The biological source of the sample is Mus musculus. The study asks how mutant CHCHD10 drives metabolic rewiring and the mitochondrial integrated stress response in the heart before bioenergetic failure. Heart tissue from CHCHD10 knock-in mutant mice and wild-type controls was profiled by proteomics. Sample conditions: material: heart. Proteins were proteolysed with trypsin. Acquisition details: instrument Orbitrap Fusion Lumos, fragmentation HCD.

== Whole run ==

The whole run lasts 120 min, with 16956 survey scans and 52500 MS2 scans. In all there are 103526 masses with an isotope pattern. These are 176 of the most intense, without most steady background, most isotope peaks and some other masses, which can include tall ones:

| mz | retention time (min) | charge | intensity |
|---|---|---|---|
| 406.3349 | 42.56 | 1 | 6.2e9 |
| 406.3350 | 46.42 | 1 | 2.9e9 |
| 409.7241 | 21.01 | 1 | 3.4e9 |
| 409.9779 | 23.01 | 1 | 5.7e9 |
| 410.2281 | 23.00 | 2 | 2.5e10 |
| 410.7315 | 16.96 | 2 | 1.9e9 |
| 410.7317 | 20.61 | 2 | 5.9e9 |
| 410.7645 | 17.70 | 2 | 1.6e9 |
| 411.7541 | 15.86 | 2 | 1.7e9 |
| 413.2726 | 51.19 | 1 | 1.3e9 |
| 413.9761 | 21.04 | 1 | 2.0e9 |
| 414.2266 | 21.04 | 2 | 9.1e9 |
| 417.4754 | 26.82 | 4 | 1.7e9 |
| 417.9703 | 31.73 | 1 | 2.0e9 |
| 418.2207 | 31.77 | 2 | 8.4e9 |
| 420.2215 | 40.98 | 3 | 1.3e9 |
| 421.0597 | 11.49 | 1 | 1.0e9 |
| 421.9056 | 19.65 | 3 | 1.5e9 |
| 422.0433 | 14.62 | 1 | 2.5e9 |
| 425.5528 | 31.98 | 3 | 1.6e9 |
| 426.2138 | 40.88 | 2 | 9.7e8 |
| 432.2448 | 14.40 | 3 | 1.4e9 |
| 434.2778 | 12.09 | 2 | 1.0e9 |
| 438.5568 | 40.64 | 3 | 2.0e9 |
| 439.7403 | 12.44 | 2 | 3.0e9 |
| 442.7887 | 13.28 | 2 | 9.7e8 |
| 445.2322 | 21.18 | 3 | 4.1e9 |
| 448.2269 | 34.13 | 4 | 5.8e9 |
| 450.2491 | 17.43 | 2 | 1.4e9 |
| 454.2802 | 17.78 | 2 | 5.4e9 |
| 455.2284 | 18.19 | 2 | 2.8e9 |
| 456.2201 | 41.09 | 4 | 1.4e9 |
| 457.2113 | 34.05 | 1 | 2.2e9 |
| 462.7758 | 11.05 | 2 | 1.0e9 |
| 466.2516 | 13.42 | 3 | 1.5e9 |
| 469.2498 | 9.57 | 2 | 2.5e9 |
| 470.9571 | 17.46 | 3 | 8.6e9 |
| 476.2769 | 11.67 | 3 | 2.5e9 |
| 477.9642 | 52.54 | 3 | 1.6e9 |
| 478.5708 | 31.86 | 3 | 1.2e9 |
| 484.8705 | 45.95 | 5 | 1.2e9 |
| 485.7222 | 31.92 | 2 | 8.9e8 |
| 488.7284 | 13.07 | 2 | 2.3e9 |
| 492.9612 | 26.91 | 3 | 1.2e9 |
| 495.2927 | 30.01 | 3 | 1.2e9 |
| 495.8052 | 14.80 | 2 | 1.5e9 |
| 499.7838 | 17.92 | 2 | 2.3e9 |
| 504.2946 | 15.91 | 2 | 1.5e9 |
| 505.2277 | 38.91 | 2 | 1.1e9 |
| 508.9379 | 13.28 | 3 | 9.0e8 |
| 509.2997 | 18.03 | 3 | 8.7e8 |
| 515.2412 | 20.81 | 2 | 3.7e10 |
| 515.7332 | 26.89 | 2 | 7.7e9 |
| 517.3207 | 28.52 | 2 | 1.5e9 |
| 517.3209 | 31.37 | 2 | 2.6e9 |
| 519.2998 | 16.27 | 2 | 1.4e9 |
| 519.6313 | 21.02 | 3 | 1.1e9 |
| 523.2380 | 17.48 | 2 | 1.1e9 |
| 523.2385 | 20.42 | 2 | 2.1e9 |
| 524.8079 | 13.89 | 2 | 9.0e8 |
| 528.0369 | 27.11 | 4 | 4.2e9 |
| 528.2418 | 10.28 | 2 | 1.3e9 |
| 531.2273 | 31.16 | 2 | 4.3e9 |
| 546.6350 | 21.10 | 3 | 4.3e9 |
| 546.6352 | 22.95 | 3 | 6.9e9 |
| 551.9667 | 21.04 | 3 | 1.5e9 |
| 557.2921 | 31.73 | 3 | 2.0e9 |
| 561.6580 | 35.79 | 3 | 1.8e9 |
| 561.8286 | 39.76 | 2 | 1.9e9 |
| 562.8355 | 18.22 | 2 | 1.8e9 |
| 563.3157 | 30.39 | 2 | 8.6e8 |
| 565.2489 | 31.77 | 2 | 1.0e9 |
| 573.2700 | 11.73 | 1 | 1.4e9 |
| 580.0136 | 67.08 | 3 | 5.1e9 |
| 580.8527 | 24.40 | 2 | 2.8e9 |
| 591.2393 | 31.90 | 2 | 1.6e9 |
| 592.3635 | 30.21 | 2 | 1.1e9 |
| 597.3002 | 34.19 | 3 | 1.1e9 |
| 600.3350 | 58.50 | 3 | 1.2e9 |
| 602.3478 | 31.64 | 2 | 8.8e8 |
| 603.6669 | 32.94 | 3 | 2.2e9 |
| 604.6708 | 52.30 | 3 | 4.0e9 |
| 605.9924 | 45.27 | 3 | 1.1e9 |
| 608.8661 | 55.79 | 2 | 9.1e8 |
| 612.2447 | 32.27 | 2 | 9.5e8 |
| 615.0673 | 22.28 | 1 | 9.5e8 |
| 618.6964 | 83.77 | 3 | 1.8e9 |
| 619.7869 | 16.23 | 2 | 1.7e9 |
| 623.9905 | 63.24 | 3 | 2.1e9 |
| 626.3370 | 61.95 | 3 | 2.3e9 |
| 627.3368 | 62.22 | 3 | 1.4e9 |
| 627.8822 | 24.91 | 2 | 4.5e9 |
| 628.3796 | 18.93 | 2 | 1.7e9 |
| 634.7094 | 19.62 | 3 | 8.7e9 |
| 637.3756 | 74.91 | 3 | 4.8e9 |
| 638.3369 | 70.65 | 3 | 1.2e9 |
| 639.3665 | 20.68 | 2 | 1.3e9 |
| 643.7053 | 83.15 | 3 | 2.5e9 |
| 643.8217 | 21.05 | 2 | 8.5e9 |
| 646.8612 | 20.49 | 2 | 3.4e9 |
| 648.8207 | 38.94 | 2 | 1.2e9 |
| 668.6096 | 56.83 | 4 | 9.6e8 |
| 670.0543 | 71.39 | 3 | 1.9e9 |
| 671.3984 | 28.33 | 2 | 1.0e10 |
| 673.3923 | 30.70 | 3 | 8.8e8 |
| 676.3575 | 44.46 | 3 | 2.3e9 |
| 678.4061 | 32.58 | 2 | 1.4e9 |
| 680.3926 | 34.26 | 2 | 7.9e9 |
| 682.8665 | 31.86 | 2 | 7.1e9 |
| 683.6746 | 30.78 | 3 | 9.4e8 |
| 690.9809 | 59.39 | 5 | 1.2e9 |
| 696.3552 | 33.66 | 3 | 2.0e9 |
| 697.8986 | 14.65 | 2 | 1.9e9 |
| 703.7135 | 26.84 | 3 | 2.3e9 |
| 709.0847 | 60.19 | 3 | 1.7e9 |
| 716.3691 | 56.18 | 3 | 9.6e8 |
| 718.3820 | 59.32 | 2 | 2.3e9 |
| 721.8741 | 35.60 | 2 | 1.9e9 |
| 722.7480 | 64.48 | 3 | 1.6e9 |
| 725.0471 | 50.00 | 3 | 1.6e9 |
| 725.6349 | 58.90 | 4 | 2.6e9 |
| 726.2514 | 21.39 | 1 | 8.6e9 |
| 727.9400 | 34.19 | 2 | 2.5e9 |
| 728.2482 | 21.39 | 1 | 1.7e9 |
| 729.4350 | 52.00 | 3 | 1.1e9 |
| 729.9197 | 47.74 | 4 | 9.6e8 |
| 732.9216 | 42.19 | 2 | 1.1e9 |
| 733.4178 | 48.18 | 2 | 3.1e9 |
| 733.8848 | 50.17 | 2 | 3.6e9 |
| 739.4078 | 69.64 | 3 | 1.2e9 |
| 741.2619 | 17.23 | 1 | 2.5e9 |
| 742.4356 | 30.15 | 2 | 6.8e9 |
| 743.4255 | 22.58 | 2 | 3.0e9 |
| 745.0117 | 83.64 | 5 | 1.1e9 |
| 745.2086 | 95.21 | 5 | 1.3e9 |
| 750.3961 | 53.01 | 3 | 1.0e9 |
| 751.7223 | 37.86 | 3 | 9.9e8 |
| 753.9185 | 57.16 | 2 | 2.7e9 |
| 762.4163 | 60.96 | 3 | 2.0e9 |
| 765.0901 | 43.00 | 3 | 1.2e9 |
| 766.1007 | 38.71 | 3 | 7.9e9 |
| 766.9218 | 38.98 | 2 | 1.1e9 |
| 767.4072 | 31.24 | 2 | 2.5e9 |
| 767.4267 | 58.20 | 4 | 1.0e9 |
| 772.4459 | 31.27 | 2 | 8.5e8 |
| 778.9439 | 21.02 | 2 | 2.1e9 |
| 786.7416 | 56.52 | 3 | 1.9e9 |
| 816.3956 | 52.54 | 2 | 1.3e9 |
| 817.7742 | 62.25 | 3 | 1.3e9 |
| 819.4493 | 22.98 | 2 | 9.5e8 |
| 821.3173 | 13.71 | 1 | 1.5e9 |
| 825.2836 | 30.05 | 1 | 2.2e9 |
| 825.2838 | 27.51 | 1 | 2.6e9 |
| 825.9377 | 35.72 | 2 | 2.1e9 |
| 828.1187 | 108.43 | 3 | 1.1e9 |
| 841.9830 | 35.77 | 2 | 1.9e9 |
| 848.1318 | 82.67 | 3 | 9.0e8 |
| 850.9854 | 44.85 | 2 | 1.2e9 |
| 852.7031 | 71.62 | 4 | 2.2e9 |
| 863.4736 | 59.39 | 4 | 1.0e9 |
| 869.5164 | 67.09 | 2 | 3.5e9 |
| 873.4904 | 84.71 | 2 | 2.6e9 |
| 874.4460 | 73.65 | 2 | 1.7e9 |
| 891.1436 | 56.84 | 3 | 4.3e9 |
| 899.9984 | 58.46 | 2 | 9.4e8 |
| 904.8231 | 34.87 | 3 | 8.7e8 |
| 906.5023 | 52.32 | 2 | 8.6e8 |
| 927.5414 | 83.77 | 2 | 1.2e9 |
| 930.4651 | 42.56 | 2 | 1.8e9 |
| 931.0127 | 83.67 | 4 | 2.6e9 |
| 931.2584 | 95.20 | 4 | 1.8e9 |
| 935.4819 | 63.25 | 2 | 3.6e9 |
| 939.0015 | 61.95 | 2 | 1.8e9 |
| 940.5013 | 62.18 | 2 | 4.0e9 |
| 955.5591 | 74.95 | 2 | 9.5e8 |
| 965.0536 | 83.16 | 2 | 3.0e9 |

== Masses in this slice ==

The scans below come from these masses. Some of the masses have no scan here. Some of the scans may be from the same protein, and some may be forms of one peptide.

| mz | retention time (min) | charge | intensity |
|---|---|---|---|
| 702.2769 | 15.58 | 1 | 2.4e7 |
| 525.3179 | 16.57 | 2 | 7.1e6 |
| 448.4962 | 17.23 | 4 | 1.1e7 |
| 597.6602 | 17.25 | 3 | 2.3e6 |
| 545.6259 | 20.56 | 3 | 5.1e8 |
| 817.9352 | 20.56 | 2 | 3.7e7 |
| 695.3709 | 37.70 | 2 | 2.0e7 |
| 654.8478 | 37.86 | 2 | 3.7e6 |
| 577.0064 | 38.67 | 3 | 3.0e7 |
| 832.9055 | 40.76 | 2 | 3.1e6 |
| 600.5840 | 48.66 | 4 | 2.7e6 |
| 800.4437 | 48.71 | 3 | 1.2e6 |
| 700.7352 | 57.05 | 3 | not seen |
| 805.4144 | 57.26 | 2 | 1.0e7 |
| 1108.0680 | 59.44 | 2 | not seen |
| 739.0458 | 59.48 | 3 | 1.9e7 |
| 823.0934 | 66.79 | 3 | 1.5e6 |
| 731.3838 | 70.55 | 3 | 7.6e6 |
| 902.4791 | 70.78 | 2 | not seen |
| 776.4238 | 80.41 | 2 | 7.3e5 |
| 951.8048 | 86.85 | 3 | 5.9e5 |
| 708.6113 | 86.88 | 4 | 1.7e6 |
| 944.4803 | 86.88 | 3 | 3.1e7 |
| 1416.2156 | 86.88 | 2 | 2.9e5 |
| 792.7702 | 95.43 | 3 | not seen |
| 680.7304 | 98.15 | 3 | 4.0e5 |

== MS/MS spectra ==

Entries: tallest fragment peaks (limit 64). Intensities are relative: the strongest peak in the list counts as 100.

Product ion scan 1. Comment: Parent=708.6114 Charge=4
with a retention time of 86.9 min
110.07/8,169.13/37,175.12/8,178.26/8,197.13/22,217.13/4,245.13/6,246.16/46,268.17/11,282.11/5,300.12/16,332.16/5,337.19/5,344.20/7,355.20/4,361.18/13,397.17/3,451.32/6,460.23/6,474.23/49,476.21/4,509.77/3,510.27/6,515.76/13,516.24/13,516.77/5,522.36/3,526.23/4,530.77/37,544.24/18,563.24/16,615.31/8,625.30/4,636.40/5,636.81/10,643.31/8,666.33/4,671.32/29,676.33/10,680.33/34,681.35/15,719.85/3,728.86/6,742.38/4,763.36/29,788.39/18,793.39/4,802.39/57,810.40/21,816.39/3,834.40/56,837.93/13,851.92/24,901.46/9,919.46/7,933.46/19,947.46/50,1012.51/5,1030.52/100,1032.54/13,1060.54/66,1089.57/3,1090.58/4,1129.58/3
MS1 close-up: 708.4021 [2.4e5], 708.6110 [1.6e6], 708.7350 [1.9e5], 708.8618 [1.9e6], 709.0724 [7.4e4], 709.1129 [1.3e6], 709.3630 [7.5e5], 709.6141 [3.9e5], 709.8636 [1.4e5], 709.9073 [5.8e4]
Peptide matches:
1) [TMTpro]-FNDEHIPDSPFVVPVASLSDDAR, probability 99%
Source protein: Filamin-C (Flnc, Q8VHX6)
Assignments: 110.07 imm(H) | 169.13 int VP-CO | 175.12 y1 | 197.13 int VP | 217.13 int PF-CO | 245.13 int PF | 246.16 y2 | 268.17 int PVA | 282.11 int PDS-H2O | 300.12 int PDS | 332.16 int SPF | 344.20 int PFV | 355.20 int PVAS | 361.18 y3 | 397.17 int PDSP | 474.23 b5++ | 476.21 y4 | 515.76 y10++ | 530.77 b6++ | 544.24 int PDSPF | 563.24 y5 | 636.81 b8++ | 643.31 int PDSPFV | 671.32 b9-H2O++ | 676.33 y6 | 680.33 b9++ | 681.35 b3 | 719.85 b10-H2O++ | 728.86 b10++ | 763.36 y7 | 793.39 b11-H2O++ | 802.39 b11++ | 810.40 b4 | 816.39 y8-H2O | 834.40 y8 | 837.93 y16++ | 851.92 b12++ | 901.46 b13++ | 919.46 a5 | 933.46 y9 | 947.46 b5 | 1012.51 y10-H2O | 1030.52 y10 | 1032.54 a6 | 1060.54 b6 | 1129.58 y11

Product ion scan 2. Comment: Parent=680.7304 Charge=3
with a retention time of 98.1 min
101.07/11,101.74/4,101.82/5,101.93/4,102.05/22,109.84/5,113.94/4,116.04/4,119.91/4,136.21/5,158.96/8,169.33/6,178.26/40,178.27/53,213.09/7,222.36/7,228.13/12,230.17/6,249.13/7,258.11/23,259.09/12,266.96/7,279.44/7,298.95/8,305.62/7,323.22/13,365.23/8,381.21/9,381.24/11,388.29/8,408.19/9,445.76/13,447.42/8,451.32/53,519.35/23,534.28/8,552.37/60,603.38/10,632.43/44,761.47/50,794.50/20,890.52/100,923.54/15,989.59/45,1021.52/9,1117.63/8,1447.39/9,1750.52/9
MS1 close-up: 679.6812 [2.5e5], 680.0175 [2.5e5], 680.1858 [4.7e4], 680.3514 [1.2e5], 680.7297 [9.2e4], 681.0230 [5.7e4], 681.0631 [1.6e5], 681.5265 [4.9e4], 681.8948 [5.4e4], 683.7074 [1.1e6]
Peptide matches:
1) [TMTpro]-TLLEEVQELETK[TMTpro], probability 99%
Source protein: Phospholipid-transporting ATPase IB (Atp8a2, P98200)
Assignments: 101.07 imm(Q) | 102.05 imm(E) | 228.13 int VQ | 258.11 int QE | 259.09 int EE | 451.32 y1 | 519.35 b2 | 552.37 y2 | 632.43 b3 | 761.47 b4 | 794.50 y4 | 890.52 b5 | 923.54 y5 | 989.59 b6

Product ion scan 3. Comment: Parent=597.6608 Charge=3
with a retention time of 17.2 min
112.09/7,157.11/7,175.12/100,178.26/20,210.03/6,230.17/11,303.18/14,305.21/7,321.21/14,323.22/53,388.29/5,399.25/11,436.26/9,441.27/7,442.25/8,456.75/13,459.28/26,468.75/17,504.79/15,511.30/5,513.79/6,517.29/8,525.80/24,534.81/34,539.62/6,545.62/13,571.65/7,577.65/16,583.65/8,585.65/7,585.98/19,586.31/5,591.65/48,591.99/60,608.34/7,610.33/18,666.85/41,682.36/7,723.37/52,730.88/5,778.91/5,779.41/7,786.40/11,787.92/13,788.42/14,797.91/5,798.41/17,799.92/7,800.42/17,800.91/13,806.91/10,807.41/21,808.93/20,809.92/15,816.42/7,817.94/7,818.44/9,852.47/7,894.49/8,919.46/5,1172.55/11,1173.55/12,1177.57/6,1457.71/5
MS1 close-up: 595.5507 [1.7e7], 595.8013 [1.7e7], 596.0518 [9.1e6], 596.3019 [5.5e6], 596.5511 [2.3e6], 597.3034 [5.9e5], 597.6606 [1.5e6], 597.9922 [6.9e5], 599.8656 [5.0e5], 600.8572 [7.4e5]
Peptide matches:
1) [TMTpro]-MTADGRLPADQRR, probability 99%
Source protein: Mitochondrial 2-oxoglutarate/malate carrier protein (Slc25a11, Q9CR62)
Assignments: 112.09 imm(R-NH3) | 157.11 y1-H2O | 175.12 y1 | 305.21 cleaved tag | 436.26 b1 | 441.27 y3-H2O | 442.25 y3-NH3 | 459.28 y3 | 468.75 b6++ | 525.80 y9-H2O++ | 534.81 y9++ | 591.65 precursor-H2O+++ | 591.99 precursor-NH3+++ | 608.34 b3 | 666.85 b10++ | 723.37 b4 | 730.88 b11++ | 799.92 b12-H2O++ | 800.42 b12-NH3++ | 808.93 b12++ | 919.46 b6-NH3

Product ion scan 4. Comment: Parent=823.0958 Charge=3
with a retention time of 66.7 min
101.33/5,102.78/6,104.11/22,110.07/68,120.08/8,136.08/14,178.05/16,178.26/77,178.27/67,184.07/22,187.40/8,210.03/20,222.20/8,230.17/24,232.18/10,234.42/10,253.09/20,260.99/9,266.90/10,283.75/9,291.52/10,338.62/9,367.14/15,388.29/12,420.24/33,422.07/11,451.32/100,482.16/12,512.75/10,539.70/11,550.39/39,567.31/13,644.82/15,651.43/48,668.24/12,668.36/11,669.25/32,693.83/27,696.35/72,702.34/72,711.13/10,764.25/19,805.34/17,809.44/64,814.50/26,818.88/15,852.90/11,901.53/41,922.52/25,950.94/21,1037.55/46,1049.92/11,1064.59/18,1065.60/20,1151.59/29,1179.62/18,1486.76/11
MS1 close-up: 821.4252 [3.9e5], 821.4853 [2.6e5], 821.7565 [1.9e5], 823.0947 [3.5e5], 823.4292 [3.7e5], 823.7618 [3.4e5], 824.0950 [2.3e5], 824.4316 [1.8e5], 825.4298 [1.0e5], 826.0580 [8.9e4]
Peptide matches:
1) [TMTpro]-DFEIIDNHDYSYTVK[TMTpro], probability 99%
Source protein: Filamin-C (Flnc, Q8VHX6)
Assignments: 110.07 imm(H) | 120.08 imm(F) | 136.08 imm(Y) | 253.09 int HD | 367.14 int DNH | 420.24 b1 | 451.32 y1 | 482.16 int DNHD | 550.39 y2 | 567.31 b2 | 644.82 b8++ | 651.43 y3 | 668.36 a3 | 693.83 b9-NH3++ | 696.35 b3 | 702.34 b9++ | 809.44 b4 | 814.50 y4 | 818.88 b11-NH3++ | 901.53 y5 | 922.52 b5 | 950.94 b13-NH3++ | 1037.55 b6 | 1064.59 y6 | 1065.60 y6 isotope | 1151.59 b7 | 1179.62 y7

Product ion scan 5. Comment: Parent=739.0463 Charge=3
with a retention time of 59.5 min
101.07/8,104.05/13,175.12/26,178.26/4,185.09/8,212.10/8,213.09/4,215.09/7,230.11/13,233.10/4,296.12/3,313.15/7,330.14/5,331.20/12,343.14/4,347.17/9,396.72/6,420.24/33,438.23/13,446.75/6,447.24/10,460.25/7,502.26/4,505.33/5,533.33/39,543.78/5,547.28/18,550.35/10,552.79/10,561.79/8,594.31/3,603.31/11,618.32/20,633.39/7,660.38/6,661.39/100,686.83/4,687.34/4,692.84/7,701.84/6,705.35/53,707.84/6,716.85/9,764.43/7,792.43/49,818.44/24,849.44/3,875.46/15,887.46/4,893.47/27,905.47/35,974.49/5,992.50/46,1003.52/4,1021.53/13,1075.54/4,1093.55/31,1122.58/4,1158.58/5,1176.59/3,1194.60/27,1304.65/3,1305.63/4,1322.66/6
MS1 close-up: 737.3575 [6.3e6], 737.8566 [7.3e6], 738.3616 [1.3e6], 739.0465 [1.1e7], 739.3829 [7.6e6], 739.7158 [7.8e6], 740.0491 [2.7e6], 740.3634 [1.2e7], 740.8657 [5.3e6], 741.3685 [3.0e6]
Peptide matches:
1) [TMTpro]-DIQMTQTTSSLSASLGDR, probability 99%
Source protein: Ig-like domain-containing protein (I6L991)
Assignments: 101.07 imm(Q) | 104.05 imm(M) | 175.12 y1 | 212.10 int TQ-H2O | 215.09 int MT-H2O | 230.11 int TQ | 233.10 int MT | 330.14 y3-NH3 | 347.17 y3 | 420.24 b1 | 460.25 y4 | 505.33 a2 | 533.33 b2 | 547.28 y5 | 618.32 y6 | 633.39 a3 | 661.39 b3 | 687.34 y7-H2O | 705.35 y7 | 764.43 a4 | 792.43 b4 | 818.44 y8 | 875.46 b5-H2O | 887.46 y9-H2O | 893.47 b5 | 905.47 y9 | 974.49 y10-H2O | 992.50 y10 | 1003.52 b6-H2O | 1021.53 b6 | 1075.54 y11-H2O | 1093.55 y11 | 1122.58 b7 | 1176.59 y12-H2O | 1194.60 y12 | 1304.65 y13-H2O | 1305.63 y13-NH3 | 1322.66 y13

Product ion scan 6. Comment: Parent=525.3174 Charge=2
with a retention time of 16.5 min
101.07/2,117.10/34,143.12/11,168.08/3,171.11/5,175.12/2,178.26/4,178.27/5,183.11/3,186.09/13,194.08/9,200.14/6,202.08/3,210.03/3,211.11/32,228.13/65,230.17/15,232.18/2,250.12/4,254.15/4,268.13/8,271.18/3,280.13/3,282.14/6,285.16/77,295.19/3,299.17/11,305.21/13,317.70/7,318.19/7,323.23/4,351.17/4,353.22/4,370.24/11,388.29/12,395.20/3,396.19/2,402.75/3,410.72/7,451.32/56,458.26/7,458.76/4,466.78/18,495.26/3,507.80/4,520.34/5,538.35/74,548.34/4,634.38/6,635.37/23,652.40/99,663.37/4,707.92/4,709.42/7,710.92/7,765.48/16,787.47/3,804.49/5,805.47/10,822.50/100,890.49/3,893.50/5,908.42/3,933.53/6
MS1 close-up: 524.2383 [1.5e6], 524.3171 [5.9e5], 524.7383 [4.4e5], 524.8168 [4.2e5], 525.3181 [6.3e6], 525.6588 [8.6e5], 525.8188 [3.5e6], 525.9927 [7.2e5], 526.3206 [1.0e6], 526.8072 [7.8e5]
Peptide matches:
1) VQGLNSK[TMTpro], probability 99%
Source protein: Filamin-C (Flnc, Q8VHX6)
Assignments: 101.07 imm(Q) | 143.12 int GL-CO | 171.11 int GL | 186.09 int QG | 200.14 a2 | 202.08 int NS | 211.11 b2-NH3 | 228.13 b2 | 268.13 b3-NH3 | 285.16 b3 | 299.17 int QGL | 305.21 cleaved tag | 402.75 y5-H2O++ | 451.32 y1 | 466.78 y6-H2O++ | 495.26 b5-NH3 | 520.34 y2-H2O | 538.35 y2 | 634.38 y3-H2O | 635.37 y3-NH3 | 652.40 y3 | 765.48 y4 | 804.49 y5-H2O | 805.47 y5-NH3 | 822.50 y5 | 933.53 y6-NH3

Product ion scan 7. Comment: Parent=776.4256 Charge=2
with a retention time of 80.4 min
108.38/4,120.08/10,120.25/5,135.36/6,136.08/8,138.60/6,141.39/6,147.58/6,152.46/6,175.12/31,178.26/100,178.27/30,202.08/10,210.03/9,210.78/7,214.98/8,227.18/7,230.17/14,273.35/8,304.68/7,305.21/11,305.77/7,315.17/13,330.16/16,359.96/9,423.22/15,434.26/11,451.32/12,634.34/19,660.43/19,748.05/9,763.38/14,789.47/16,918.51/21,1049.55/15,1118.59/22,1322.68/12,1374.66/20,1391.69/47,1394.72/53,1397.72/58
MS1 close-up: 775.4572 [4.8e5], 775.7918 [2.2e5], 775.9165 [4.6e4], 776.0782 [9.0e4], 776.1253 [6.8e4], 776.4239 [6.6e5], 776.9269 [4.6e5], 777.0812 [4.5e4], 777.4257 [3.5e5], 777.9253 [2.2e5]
Peptide matches:
1) [TMTpro]-ELLEEMQSLR, probability 99%
Source protein: Serine/threonine-protein kinase MRCK beta (Cdc42bpb, Q7TT50)
Assignments: 175.12 y1 | 305.21 cleaved tag | 434.26 b1 | 634.34 y5 | 660.43 b3 | 763.38 y6 | 789.47 b4 | 918.51 b5 | 1049.55 b6 | 1118.59 y9

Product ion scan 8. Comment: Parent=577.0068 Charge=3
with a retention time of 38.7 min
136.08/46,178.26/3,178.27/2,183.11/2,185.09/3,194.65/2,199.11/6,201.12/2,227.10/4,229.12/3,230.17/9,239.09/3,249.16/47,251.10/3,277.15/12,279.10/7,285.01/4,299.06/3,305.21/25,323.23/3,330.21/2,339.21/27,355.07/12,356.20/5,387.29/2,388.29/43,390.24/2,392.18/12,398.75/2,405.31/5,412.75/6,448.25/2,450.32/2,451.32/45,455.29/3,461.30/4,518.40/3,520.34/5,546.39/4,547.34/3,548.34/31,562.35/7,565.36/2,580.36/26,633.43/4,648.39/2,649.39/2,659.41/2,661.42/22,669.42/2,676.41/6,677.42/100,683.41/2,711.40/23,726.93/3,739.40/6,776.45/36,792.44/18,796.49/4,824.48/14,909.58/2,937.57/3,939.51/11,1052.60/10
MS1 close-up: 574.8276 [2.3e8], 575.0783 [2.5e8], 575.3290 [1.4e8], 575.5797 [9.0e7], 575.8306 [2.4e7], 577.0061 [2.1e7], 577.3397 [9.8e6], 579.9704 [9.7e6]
Peptide matches:
1) LYDK[TMTpro]IDPEK[TMTpro], probability 99%
Source protein: Acyl carrier protein, mitochondrial (Ndufab1, Q9CR21)
Assignments: 136.08 imm(Y) | 199.11 int PE-CO | 201.12 int ID-CO | 227.10 int PE | 229.12 int ID | 249.16 a2 | 251.10 int YD-CO | 277.15 b2 | 279.10 int YD | 305.21 cleaved tag | 330.21 y3-H2O++ | 339.21 y3++ | 392.18 b3 | 412.75 b4++ | 451.32 y1 | 518.40 int K[TMTpro]I-CO | 520.34 int DK[TMTpro]-CO | 546.39 int K[TMTpro]I | 548.34 int DK[TMTpro] | 562.35 y2-H2O | 580.36 y2 | 659.41 y3-H2O | 661.42 int DK[TMTpro]I | 669.42 y6++ | 677.42 y3 | 711.40 int YDK[TMTpro] | 726.93 y7++ | 776.45 int DK[TMTpro]ID | 792.44 y4 | 796.49 a4 | 824.48 b4 | 909.58 a5 | 937.57 b5 | 1052.60 b6

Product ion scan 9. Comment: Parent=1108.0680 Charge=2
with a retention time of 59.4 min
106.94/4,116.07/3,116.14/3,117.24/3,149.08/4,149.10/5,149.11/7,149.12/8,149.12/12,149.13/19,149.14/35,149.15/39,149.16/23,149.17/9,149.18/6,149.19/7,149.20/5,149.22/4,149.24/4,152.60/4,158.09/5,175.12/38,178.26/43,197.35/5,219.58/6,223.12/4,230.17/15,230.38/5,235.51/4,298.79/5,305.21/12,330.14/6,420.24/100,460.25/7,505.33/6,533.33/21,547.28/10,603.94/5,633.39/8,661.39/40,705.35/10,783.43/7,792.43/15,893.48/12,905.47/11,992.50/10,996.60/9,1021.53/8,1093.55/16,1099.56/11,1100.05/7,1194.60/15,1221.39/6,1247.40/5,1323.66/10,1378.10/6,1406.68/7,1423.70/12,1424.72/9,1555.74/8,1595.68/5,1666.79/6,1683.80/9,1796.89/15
The same neutral mass as scan 5, in a different charge state and at about the same time. The peaks in common include that scan's y1, y4, y5, y7, y9, y10, y11 and y12.
Peptide matches:
1) [TMTpro]-DIQMTQTTSSLSASLGDR, probability 99%
Source protein: Ig-like domain-containing protein (I6L991)
Assignments: 158.09 y1-NH3 | 175.12 y1 | 305.21 cleaved tag | 330.14 y3-NH3 | 420.24 b1 | 460.25 y4 | 505.33 a2 | 533.33 b2 | 547.28 y5 | 633.39 a3 | 661.39 b3 | 705.35 y7 | 792.43 b4 | 893.48 b5 | 905.47 y9 | 992.50 y10 | 1021.53 b6 | 1093.55 y11 | 1194.60 y12 | 1406.68 y14-NH3 | 1423.70 y14

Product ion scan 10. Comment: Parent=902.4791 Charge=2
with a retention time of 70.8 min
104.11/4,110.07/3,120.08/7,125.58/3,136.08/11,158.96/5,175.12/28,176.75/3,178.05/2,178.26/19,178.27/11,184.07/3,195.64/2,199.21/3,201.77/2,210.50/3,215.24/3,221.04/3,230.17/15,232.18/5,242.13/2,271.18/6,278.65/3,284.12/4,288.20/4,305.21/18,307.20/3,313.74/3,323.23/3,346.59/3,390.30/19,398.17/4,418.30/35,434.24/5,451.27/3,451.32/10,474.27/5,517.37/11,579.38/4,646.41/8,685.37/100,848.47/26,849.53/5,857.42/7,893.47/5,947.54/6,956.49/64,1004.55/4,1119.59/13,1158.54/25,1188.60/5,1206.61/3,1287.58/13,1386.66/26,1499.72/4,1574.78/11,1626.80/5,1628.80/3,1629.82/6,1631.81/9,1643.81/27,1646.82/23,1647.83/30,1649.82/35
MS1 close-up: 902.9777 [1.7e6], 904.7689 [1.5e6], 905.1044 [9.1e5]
Peptide matches:
1) [TMTpro]-IVESDVGDSFYIR, probability 99%
Source protein: Tight junction protein 1 (Tjp1, P39447)
Assignments: 120.08 imm(F) | 136.08 imm(Y) | 175.12 y1 | 271.18 y2-NH3 | 288.20 y2 | 305.21 cleaved tag | 390.30 a1 | 398.17 int SFY | 418.30 b1 | 434.24 y3-NH3 | 451.27 y3 | 517.37 b2 | 646.41 b3 | 685.37 y5 | 848.47 b5 | 857.42 y7 | 893.47 precursor-H2O++ | 947.54 b6 | 956.49 y8 | 1004.55 b7 | 1119.59 b8 | 1158.54 y10 | 1188.60 b9-H2O | 1206.61 b9 | 1287.58 y11 | 1386.66 y12

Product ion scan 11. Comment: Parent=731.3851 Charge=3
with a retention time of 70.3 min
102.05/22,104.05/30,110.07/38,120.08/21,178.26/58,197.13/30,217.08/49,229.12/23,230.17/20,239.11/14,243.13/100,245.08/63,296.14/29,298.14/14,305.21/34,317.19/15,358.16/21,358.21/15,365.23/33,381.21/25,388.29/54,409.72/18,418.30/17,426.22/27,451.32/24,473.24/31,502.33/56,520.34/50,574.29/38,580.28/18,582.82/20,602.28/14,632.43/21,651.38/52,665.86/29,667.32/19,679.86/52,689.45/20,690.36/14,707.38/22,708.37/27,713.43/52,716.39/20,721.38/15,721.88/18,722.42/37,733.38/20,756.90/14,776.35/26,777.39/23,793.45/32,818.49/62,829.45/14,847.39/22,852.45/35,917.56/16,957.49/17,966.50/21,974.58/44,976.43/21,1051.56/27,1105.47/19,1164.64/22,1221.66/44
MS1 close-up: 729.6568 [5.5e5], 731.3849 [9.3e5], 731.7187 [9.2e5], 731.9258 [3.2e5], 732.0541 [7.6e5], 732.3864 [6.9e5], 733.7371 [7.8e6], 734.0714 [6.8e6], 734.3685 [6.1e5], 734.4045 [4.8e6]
Peptide matches:
1) [TMTpro]-LTLGEVGLEEASDTGSGPR, probability 99%
Source protein: Laminin subunit alpha-3 (Lama3, Q61789)
Assignments: 102.05 imm(E) | 305.21 cleaved tag | 418.30 b1 | 574.29 y6 | 632.43 b3 | 689.45 b4 | 776.35 y8 | 818.49 b5 | 847.39 y9 | 917.56 b6 | 974.58 b7 | 976.43 y10 | 1105.47 y11

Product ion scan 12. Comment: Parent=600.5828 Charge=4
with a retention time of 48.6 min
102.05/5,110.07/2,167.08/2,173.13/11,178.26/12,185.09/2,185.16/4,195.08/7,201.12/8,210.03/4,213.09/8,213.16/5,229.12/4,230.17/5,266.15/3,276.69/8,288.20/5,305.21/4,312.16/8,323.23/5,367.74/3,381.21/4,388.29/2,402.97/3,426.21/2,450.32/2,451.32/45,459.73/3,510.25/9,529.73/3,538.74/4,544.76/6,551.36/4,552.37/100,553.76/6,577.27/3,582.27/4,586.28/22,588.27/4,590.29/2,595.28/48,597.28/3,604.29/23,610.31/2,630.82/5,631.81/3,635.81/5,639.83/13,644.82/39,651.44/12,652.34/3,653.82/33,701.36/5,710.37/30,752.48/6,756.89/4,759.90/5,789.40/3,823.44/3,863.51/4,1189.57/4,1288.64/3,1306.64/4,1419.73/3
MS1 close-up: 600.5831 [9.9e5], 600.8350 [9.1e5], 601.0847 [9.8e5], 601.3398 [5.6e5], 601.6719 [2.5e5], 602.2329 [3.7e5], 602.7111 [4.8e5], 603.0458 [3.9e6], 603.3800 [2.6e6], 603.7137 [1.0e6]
Peptide matches:
1) LSGGHSLHETSTVLVETVTK[TMTpro], probability 99%
Source protein: Filamin-C (Flnc, Q8VHX6)
Assignments: 102.05 imm(E) | 110.07 imm(H) | 173.13 a2 | 185.16 int VL-CO | 201.12 b2 | 213.16 int VL | 229.12 int VE | 276.69 y2++ | 305.21 cleaved tag | 367.74 y4-H2O++ | 451.32 y1 | 459.73 b9++ | 510.25 b10++ | 544.76 b11-H2O++ | 552.37 y2 | 553.76 b11++ | 595.28 b12-H2O++ | 604.29 b12++ | 644.82 b13-H2O++ | 651.44 y3 | 652.34 b7 | 653.82 b13++ | 701.36 b14-H2O++ | 710.37 b14++ | 752.48 y4 | 759.90 b15++ | 789.40 b8 | 863.51 y5-H2O | 1189.57 b12-H2O | 1288.64 b13-H2O | 1306.64 b13 | 1419.73 b14

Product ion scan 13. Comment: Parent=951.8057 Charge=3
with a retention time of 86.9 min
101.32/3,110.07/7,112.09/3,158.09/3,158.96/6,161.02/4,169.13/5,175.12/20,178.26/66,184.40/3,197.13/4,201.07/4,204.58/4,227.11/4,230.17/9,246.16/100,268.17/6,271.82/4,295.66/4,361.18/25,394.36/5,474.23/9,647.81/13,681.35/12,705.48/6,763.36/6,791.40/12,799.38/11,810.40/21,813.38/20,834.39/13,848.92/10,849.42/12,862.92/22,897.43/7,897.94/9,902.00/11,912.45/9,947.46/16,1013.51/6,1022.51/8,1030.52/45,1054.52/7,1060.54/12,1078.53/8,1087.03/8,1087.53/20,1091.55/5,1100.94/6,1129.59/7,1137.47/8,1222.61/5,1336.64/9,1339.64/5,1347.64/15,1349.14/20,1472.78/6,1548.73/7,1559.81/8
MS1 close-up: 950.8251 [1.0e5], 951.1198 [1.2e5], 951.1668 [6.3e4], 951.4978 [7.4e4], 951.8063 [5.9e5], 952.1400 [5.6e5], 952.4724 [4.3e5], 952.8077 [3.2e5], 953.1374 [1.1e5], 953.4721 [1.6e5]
Relative to scan 1, this peptide measures about 21.98 Da heavier. Shared peaks include that scan's b6, y1, y2, y3, y7, y8, y10 and y11. Moved by the same mass, divided by the ion's charge: that scan's b8++ to 647.81, b11++ to 813.38, b12++ to 862.92, b13++ to 912.45, y16++ to 848.92.
Peptide matches:
1) [TMTpro]-FNDEHIPDSPFVVPVASLSDDAR with a sodium ion in place of a proton (+21.982 Da); the site is not settled, probability 90%
Source protein: Filamin-C (Flnc, Q8VHX6)
Assignments: 110.07 imm(H) | 112.09 imm(R-NH3) | 158.09 y1-NH3 | 169.13 int VP-CO | 175.12 y1 | 197.13 int VP | 246.16 y2 | 268.17 int PVA | 361.18 y3 | 474.23 b5++ | 647.81 b8++ | 681.35 b3 | 763.36 y7 | 810.40 b4 | 813.38 b11++ | 834.39 y8 | 848.92 y16++ | 849.42 y16++ isotope | 862.92 b12++ | 897.43 y17++ | 897.94 y17++ isotope | 912.45 b13++ | 947.46 b5 | 1022.51 y19++ | 1030.52 y10 | 1060.54 b6 | 1078.53 y20-NH3++ | 1087.03 y20++ | 1129.59 y11 | 1472.78 y14 | 1559.81 y15

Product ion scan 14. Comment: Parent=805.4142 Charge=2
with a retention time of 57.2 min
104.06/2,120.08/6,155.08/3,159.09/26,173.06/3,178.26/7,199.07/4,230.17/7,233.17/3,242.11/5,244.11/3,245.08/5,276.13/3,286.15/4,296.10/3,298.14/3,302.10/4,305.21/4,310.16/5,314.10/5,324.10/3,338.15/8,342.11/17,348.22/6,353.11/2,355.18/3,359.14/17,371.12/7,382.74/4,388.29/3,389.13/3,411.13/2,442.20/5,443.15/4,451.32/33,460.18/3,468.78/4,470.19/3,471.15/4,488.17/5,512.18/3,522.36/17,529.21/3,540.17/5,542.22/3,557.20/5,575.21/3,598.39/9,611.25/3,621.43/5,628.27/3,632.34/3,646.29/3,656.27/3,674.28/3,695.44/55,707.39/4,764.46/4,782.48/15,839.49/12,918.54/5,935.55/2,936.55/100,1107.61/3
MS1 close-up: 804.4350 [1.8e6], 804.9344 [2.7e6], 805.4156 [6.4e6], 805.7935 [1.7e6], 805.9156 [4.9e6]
Peptide matches:
1) WGDESVPGSPFK[TMTpro], probability 99%
Source protein: Filamin-C (Flnc, Q8VHX6)
Assignments: 120.08 imm(F) | 155.08 int PG | 159.09 imm(W) | 173.06 int GD | 242.11 int PGS | 244.11 b2 | 245.08 int DE | 302.10 int GDE | 305.21 cleaved tag | 359.14 b3 | 389.13 int GDES | 451.32 y1 | 460.18 a4 | 468.78 y6++ | 488.17 b4 | 557.20 b5-H2O | 575.21 b5 | 598.39 y2 | 646.29 a6 | 656.27 b6-H2O | 674.28 b6 | 695.44 y3 | 764.46 y4-H2O | 782.48 y4 | 839.49 y5 | 918.54 y6-H2O | 936.55 y6

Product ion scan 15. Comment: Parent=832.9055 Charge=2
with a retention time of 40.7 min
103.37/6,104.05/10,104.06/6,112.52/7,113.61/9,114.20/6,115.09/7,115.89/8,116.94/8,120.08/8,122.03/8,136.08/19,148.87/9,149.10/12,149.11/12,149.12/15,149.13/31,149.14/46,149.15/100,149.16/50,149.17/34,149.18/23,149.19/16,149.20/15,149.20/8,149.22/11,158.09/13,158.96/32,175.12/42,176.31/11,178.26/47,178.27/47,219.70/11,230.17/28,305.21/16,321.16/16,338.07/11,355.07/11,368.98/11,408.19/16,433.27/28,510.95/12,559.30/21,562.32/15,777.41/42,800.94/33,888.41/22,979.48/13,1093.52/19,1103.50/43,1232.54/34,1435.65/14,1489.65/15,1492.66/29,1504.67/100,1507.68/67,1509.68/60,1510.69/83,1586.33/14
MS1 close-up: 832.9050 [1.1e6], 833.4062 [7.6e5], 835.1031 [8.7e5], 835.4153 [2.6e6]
Peptide matches:
1) [TMTpro]-QETNMANFSYR, probability 99%
Source protein: Ras association (RalGDS/AF-6) and pleckstrin homology domains 1 (Raph1, F2Z3U3)
Assignments: 104.05 imm(M) | 120.08 imm(F) | 136.08 imm(Y) | 158.09 y1-NH3 | 175.12 y1 | 305.21 cleaved tag | 321.16 y2-NH3 | 408.19 y3-NH3 | 433.27 b1 | 562.32 b2 | 777.41 b4 | 888.41 y7 | 979.48 b6 | 1093.52 b7 | 1103.50 y9 | 1232.54 y10

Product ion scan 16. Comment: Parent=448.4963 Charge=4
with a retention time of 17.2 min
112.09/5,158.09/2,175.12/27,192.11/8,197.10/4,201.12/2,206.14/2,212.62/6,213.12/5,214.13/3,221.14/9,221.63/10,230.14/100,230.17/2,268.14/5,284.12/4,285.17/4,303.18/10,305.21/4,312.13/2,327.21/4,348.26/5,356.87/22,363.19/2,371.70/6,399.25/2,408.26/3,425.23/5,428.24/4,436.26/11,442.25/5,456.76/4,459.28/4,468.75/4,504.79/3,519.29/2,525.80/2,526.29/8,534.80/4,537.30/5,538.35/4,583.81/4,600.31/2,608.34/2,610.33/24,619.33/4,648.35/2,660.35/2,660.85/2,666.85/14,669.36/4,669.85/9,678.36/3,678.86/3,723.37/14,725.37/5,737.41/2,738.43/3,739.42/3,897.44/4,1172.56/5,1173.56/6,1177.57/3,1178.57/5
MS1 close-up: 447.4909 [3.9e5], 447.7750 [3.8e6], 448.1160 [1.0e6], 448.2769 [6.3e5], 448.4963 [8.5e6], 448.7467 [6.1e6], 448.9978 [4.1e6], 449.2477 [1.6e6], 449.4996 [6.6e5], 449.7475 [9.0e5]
Same neutral mass as scan 3, in a different charge state and at about the same time. Recurring here: that scan's b1, b3, b4, b6++, b10++, y1, y3 and y9++.
Peptide matches:
1) [TMTpro]-MTADGRLPADQRR, probability 99%
Source protein: Mitochondrial 2-oxoglutarate/malate carrier protein (Slc25a11, Q9CR62)
Assignments: 112.09 imm(R-NH3) | 158.09 y1-NH3 | 175.12 y1 | 192.11 y4+++ | 214.13 int GR | 221.63 y3-NH3++ | 230.14 y3++ | 284.12 int PAD | 285.17 int QR | 305.21 cleaved tag | 327.21 int GRL | 356.87 y9+++ | 363.19 y6-NH3++ | 371.70 y6++ | 408.26 a1 | 428.24 y7++ | 436.26 b1 | 442.25 y3-NH3 | 459.28 y3 | 468.75 b6++ | 519.29 b2-H2O | 525.80 y9-H2O++ | 526.29 y9-NH3++ | 534.80 y9++ | 537.30 b2 | 583.81 y10-NH3++ | 608.34 b3 | 619.33 y11-NH3++ | 666.85 b10++ | 669.36 y12-H2O++ | 669.85 y12-NH3++ | 678.36 y12++ | 678.86 y12++ isotope | 723.37 b4 | 725.37 y6-NH3

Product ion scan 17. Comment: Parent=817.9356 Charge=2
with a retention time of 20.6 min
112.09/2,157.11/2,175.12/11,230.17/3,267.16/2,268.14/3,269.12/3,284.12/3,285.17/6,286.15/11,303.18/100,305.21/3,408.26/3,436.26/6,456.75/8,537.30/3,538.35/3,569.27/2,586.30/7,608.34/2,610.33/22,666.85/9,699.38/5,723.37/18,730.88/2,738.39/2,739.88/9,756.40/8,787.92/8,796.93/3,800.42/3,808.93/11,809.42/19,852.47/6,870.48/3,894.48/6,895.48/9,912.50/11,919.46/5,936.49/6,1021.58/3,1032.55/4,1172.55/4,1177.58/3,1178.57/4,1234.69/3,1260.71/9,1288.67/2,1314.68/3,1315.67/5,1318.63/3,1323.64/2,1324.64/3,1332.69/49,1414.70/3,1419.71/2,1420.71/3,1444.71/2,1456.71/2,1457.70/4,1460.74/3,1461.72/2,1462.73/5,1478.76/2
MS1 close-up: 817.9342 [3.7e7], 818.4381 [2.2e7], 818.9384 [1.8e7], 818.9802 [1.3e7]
Compared with scan 16, the neutral mass is about 156.10 Da lighter. Shared peaks include scan 16's b1, b2, b3, b4, b10++ and y1. Shifted by that mass, divided by the ion's charge: that scan's y3 to 303.18 (y2 here), y9++ to 456.75 (y8++ here).
Peptide matches:
1) [TMTpro]-MTADGRLPADQR, probability 99%
Source protein: Mitochondrial 2-oxoglutarate/malate carrier protein (Slc25a11, Q9CR62)
Assignments: 112.09 imm(R-NH3) | 157.11 y1-H2O | 175.12 y1 | 284.12 int PAD | 285.17 y2-H2O | 286.15 y2-NH3 | 303.18 y2 | 305.21 cleaved tag | 408.26 a1 | 436.26 b1 | 456.75 y8++ | 537.30 b2 | 569.27 y5-NH3 | 586.30 y5 | 608.34 b3 | 666.85 b10++ | 699.38 y6 | 723.37 b4 | 730.88 b11++ | 808.93 precursor-H2O++ | 809.42 precursor-NH3++ | 895.48 y8-NH3 | 912.50 y8 | 919.46 b6-NH3 | 936.49 b6 | 1032.55 b7-NH3 | 1314.68 b10-H2O | 1315.67 b10-NH3 | 1332.69 b10 | 1460.74 b11

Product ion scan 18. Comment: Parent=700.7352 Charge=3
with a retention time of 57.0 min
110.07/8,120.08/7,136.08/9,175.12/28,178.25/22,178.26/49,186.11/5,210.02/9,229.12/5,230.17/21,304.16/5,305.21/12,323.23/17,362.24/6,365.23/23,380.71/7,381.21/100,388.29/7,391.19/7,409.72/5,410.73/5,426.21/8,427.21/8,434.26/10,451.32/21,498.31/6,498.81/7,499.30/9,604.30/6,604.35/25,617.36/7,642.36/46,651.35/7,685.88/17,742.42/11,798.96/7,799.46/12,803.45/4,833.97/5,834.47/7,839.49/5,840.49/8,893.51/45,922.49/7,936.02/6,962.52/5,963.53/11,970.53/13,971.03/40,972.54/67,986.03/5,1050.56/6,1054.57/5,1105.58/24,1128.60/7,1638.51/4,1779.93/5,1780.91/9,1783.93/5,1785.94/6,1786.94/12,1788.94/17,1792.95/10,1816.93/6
Peptide matches:
1) [TMTpro]-EK[TMTpro]EPDYILLSER, probability 99%
Source protein: Double-stranded RNA-binding protein Staufen homolog 2 (Stau2, Q8CJ67)
Assignments: 136.08 imm(Y) | 175.12 y1 | 304.16 y2 | 305.21 cleaved tag | 391.19 y3 | 434.26 b1 | 498.31 b3++ | 498.81 b3++ isotope | 604.35 b5++ | 617.36 y5 | 685.88 b6++ | 742.42 b7++ | 798.96 b8++ | 799.46 b8++ isotope | 833.97 y11++ | 834.47 y11++ isotope | 893.51 y7 | 1105.58 y9

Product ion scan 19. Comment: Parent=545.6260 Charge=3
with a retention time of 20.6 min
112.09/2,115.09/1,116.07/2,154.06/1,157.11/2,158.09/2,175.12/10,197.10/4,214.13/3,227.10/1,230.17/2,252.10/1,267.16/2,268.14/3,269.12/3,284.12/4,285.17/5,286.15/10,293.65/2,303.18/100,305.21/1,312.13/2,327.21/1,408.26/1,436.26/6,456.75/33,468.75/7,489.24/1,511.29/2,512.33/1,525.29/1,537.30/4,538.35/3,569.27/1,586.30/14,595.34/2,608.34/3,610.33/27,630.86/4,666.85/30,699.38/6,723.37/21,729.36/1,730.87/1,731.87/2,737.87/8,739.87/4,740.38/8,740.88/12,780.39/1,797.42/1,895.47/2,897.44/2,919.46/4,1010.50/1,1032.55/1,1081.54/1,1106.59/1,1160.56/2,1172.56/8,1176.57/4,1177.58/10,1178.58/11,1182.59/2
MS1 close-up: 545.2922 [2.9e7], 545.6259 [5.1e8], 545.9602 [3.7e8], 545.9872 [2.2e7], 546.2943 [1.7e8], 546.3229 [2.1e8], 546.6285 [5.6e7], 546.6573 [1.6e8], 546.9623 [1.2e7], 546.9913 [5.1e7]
The same neutral mass as scan 17, at another charge and at about the same time. Shared peaks include that scan's b4, b10++, b11++, y1, y2, y5, y6 and y8++.
Peptide matches:
1) [TMTpro]-MTADGRLPADQR, probability 99%
Source protein: Mitochondrial 2-oxoglutarate/malate carrier protein (Slc25a11, Q9CR62)
Assignments: 112.09 imm(R-NH3) | 157.11 y1-H2O | 158.09 y1-NH3 | 175.12 y1 | 214.13 int GR | 284.12 int PAD | 285.17 y2-H2O | 286.15 y2-NH3 | 293.65 y5++ | 303.18 y2 | 305.21 cleaved tag | 327.21 int GRL | 408.26 a1 | 436.26 b1 | 456.75 y8++ | 468.75 b6++ | 489.24 y4 | 525.29 b7++ | 537.30 b2 | 569.27 y5-NH3 | 586.30 y5 | 608.34 b3 | 666.85 b10++ | 699.38 y6 | 723.37 b4 | 730.87 b11++ | 780.39 b5 | 895.47 y8-NH3 | 919.46 b6-NH3 | 1010.50 y9-NH3 | 1032.55 b7-NH3 | 1081.54 y10-NH3 | 1182.59 y11-NH3

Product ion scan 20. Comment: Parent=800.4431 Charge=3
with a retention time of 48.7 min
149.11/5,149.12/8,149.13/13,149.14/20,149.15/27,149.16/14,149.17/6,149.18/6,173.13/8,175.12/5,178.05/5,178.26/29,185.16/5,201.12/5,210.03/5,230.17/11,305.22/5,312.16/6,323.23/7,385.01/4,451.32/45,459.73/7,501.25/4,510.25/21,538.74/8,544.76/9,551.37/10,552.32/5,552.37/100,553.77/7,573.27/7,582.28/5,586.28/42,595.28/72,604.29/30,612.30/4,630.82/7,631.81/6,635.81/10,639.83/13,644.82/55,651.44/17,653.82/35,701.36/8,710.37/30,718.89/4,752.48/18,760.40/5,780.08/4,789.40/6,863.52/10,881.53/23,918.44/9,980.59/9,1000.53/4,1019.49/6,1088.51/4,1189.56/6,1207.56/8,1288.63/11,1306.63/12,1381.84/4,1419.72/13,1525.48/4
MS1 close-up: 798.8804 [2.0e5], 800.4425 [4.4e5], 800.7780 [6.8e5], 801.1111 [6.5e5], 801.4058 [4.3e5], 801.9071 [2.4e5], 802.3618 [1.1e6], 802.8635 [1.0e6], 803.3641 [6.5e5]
Same neutral mass as scan 12, in a different charge state and at about the same time. Recurring here: that scan's b13, b13++, b14, b14++, y1, y2, y3 and y4.
Peptide matches:
1) LSGGHSLHETSTVLVETVTK[TMTpro], probability 99%
Source protein: Filamin-C (Flnc, Q8VHX6)
Assignments: 173.13 a2 | 201.12 b2 | 305.22 cleaved tag | 451.32 y1 | 459.73 b9++ | 501.25 b10-H2O++ | 510.25 b10++ | 544.76 b11-H2O++ | 552.37 y2 | 553.77 b11++ | 595.28 b12-H2O++ | 604.29 b12++ | 644.82 b13-H2O++ | 651.44 y3 | 653.82 b13++ | 701.36 b14-H2O++ | 710.37 b14++ | 752.48 y4 | 789.40 b8 | 863.52 y5-H2O | 881.53 y5 | 918.44 b9 | 980.59 y6 | 1019.49 b10 | 1088.51 b11-H2O | 1189.56 b12-H2O | 1207.56 b12 | 1288.63 b13-H2O | 1306.63 b13 | 1419.72 b14

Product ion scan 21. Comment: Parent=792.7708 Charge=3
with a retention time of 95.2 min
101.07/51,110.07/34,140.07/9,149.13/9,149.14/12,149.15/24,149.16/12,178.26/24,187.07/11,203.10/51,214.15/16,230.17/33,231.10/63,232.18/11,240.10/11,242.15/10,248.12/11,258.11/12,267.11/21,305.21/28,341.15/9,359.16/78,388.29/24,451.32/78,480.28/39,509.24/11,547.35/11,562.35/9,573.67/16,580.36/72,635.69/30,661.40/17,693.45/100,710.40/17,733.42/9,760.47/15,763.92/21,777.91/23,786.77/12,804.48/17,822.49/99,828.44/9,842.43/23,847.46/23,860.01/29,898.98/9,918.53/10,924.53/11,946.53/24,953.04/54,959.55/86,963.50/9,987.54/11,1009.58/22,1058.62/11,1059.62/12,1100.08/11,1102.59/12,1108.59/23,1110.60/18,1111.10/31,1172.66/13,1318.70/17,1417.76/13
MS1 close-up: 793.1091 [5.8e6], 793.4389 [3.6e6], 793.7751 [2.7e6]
Peptide matches:
1) [TMTpro]-ELLSNVDQDVHELEK[TMTpro], probability 90%
Source protein: Rho guanine nucleotide exchange factor 2 (Arhgef2, Q60875)
Assignments: 101.07 imm(Q) | 110.07 imm(H) | 305.21 cleaved tag | 451.32 y1 | 480.28 y5++ | 509.24 int HELE | 562.35 y2-H2O | 580.36 y2 | 693.45 y3 | 777.91 b11++ | 786.77 precursor-H2O+++ | 804.48 y4-H2O | 822.49 y4 | 842.43 b12++ | 898.98 b13++ | 959.55 y5 | 963.50 b14++ | 1058.62 y6 | 1059.62 y6 isotope | 1417.76 b10

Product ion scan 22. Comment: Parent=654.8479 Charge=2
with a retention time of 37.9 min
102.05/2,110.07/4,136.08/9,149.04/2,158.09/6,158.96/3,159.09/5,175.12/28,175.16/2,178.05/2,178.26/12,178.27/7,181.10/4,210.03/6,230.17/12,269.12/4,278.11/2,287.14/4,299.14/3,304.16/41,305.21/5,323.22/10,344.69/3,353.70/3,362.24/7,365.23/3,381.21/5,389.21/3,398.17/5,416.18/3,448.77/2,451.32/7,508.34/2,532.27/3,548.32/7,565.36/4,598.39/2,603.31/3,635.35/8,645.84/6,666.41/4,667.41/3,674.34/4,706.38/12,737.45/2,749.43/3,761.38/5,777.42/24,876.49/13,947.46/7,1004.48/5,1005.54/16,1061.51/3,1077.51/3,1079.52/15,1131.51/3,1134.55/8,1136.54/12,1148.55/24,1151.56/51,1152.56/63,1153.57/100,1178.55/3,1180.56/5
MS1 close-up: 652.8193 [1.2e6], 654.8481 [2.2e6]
Peptide matches:
1) [TMTpro]-GWSAAVEER, probability 99%
Source protein: Protein 4.2 (Epb42, P49222)
Assignments: 102.05 imm(E) | 158.09 y1-NH3 | 159.09 imm(W) | 175.12 y1 | 287.14 y2-NH3 | 304.16 y2 | 305.21 cleaved tag | 362.24 b1 | 416.18 y3-NH3 | 532.27 y4 | 548.32 b2 | 603.31 y5 | 635.35 b3 | 645.84 precursor-H2O++ | 674.34 y6 | 706.38 b4 | 761.38 y7 | 777.42 b5 | 876.49 b6 | 947.46 y8 | 1005.54 b7

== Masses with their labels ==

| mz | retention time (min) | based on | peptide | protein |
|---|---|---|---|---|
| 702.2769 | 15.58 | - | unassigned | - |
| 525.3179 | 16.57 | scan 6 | VQGLNSK[TMTpro] | Flnc |
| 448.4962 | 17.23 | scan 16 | [TMTpro]-MTADGRLPADQRR | Slc25a11 |
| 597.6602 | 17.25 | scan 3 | [TMTpro]-MTADGRLPADQRR | Slc25a11 |
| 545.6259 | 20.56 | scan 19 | [TMTpro]-MTADGRLPADQR | Slc25a11 |
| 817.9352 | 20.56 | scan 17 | [TMTpro]-MTADGRLPADQR | Slc25a11 |
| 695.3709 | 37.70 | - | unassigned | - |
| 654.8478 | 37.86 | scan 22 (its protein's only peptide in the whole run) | [TMTpro]-GWSAAVEER | Epb42 (rests on one peptide) |
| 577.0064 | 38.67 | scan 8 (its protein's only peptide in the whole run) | LYDK[TMTpro]IDPEK[TMTpro] | Ndufab1 (rests on one peptide) |
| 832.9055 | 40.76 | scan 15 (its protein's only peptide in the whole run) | [TMTpro]-QETNMANFSYR | Raph1 (rests on one peptide) |
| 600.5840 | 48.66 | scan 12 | LSGGHSLHETSTVLVETVTK[TMTpro] | Flnc |
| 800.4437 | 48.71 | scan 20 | LSGGHSLHETSTVLVETVTK[TMTpro] | Flnc |
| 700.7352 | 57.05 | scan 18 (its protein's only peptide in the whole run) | [TMTpro]-EK[TMTpro]EPDYILLSER | Stau2 (rests on one peptide) |
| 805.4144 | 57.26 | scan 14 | WGDESVPGSPFK[TMTpro] | Flnc |
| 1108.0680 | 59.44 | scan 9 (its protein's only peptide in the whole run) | [TMTpro]-DIQMTQTTSSLSASLGDR | Ig-like domain-containing protein (I6L991) (rests on one peptide) |
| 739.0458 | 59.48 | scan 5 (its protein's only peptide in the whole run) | [TMTpro]-DIQMTQTTSSLSASLGDR | Ig-like domain-containing protein (I6L991) (rests on one peptide) |
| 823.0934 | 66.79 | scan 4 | [TMTpro]-DFEIIDNHDYSYTVK[TMTpro] | Flnc |
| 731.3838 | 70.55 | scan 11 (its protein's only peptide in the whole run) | [TMTpro]-LTLGEVGLEEASDTGSGPR | Lama3 (rests on one peptide) |
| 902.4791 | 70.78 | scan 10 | [TMTpro]-IVESDVGDSFYIR | Tjp1 |
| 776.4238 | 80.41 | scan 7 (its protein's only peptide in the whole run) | [TMTpro]-ELLEEMQSLR | Cdc42bpb (rests on one peptide) |
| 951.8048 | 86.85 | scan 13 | [TMTpro]-FNDEHIPDSPFVVPVASLSDDAR plus a sodium ion in place of a proton (+21.982 Da), site not determined | Flnc |
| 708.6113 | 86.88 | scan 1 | [TMTpro]-FNDEHIPDSPFVVPVASLSDDAR | Flnc |
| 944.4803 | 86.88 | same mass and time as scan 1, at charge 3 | [TMTpro]-FNDEHIPDSPFVVPVASLSDDAR | Flnc |
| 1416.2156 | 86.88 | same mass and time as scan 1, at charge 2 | [TMTpro]-FNDEHIPDSPFVVPVASLSDDAR | Flnc |
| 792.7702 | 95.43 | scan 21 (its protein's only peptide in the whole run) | [TMTpro]-ELLSNVDQDVHELEK[TMTpro] | Arhgef2 (rests on one peptide) |
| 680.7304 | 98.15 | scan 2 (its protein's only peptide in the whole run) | [TMTpro]-TLLEEVQELETK[TMTpro] | Atp8a2 (rests on one peptide) |

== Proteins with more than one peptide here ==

- Scans 1, 4, 6, 12, 13, 14 and 20: 5 peptides of Filamin-C (Flnc, Q8VHX6). These scans cover residues 918-932, 972-978, 2388-2410, 2598-2617 and 2711-2722 of its 2726 residues.
- Scans 3, 16, 17 and 19: 2 peptides of Mitochondrial 2-oxoglutarate/malate carrier protein (Slc25a11, Q9CR62). These scans cover residues 147-159 of its 314 residues.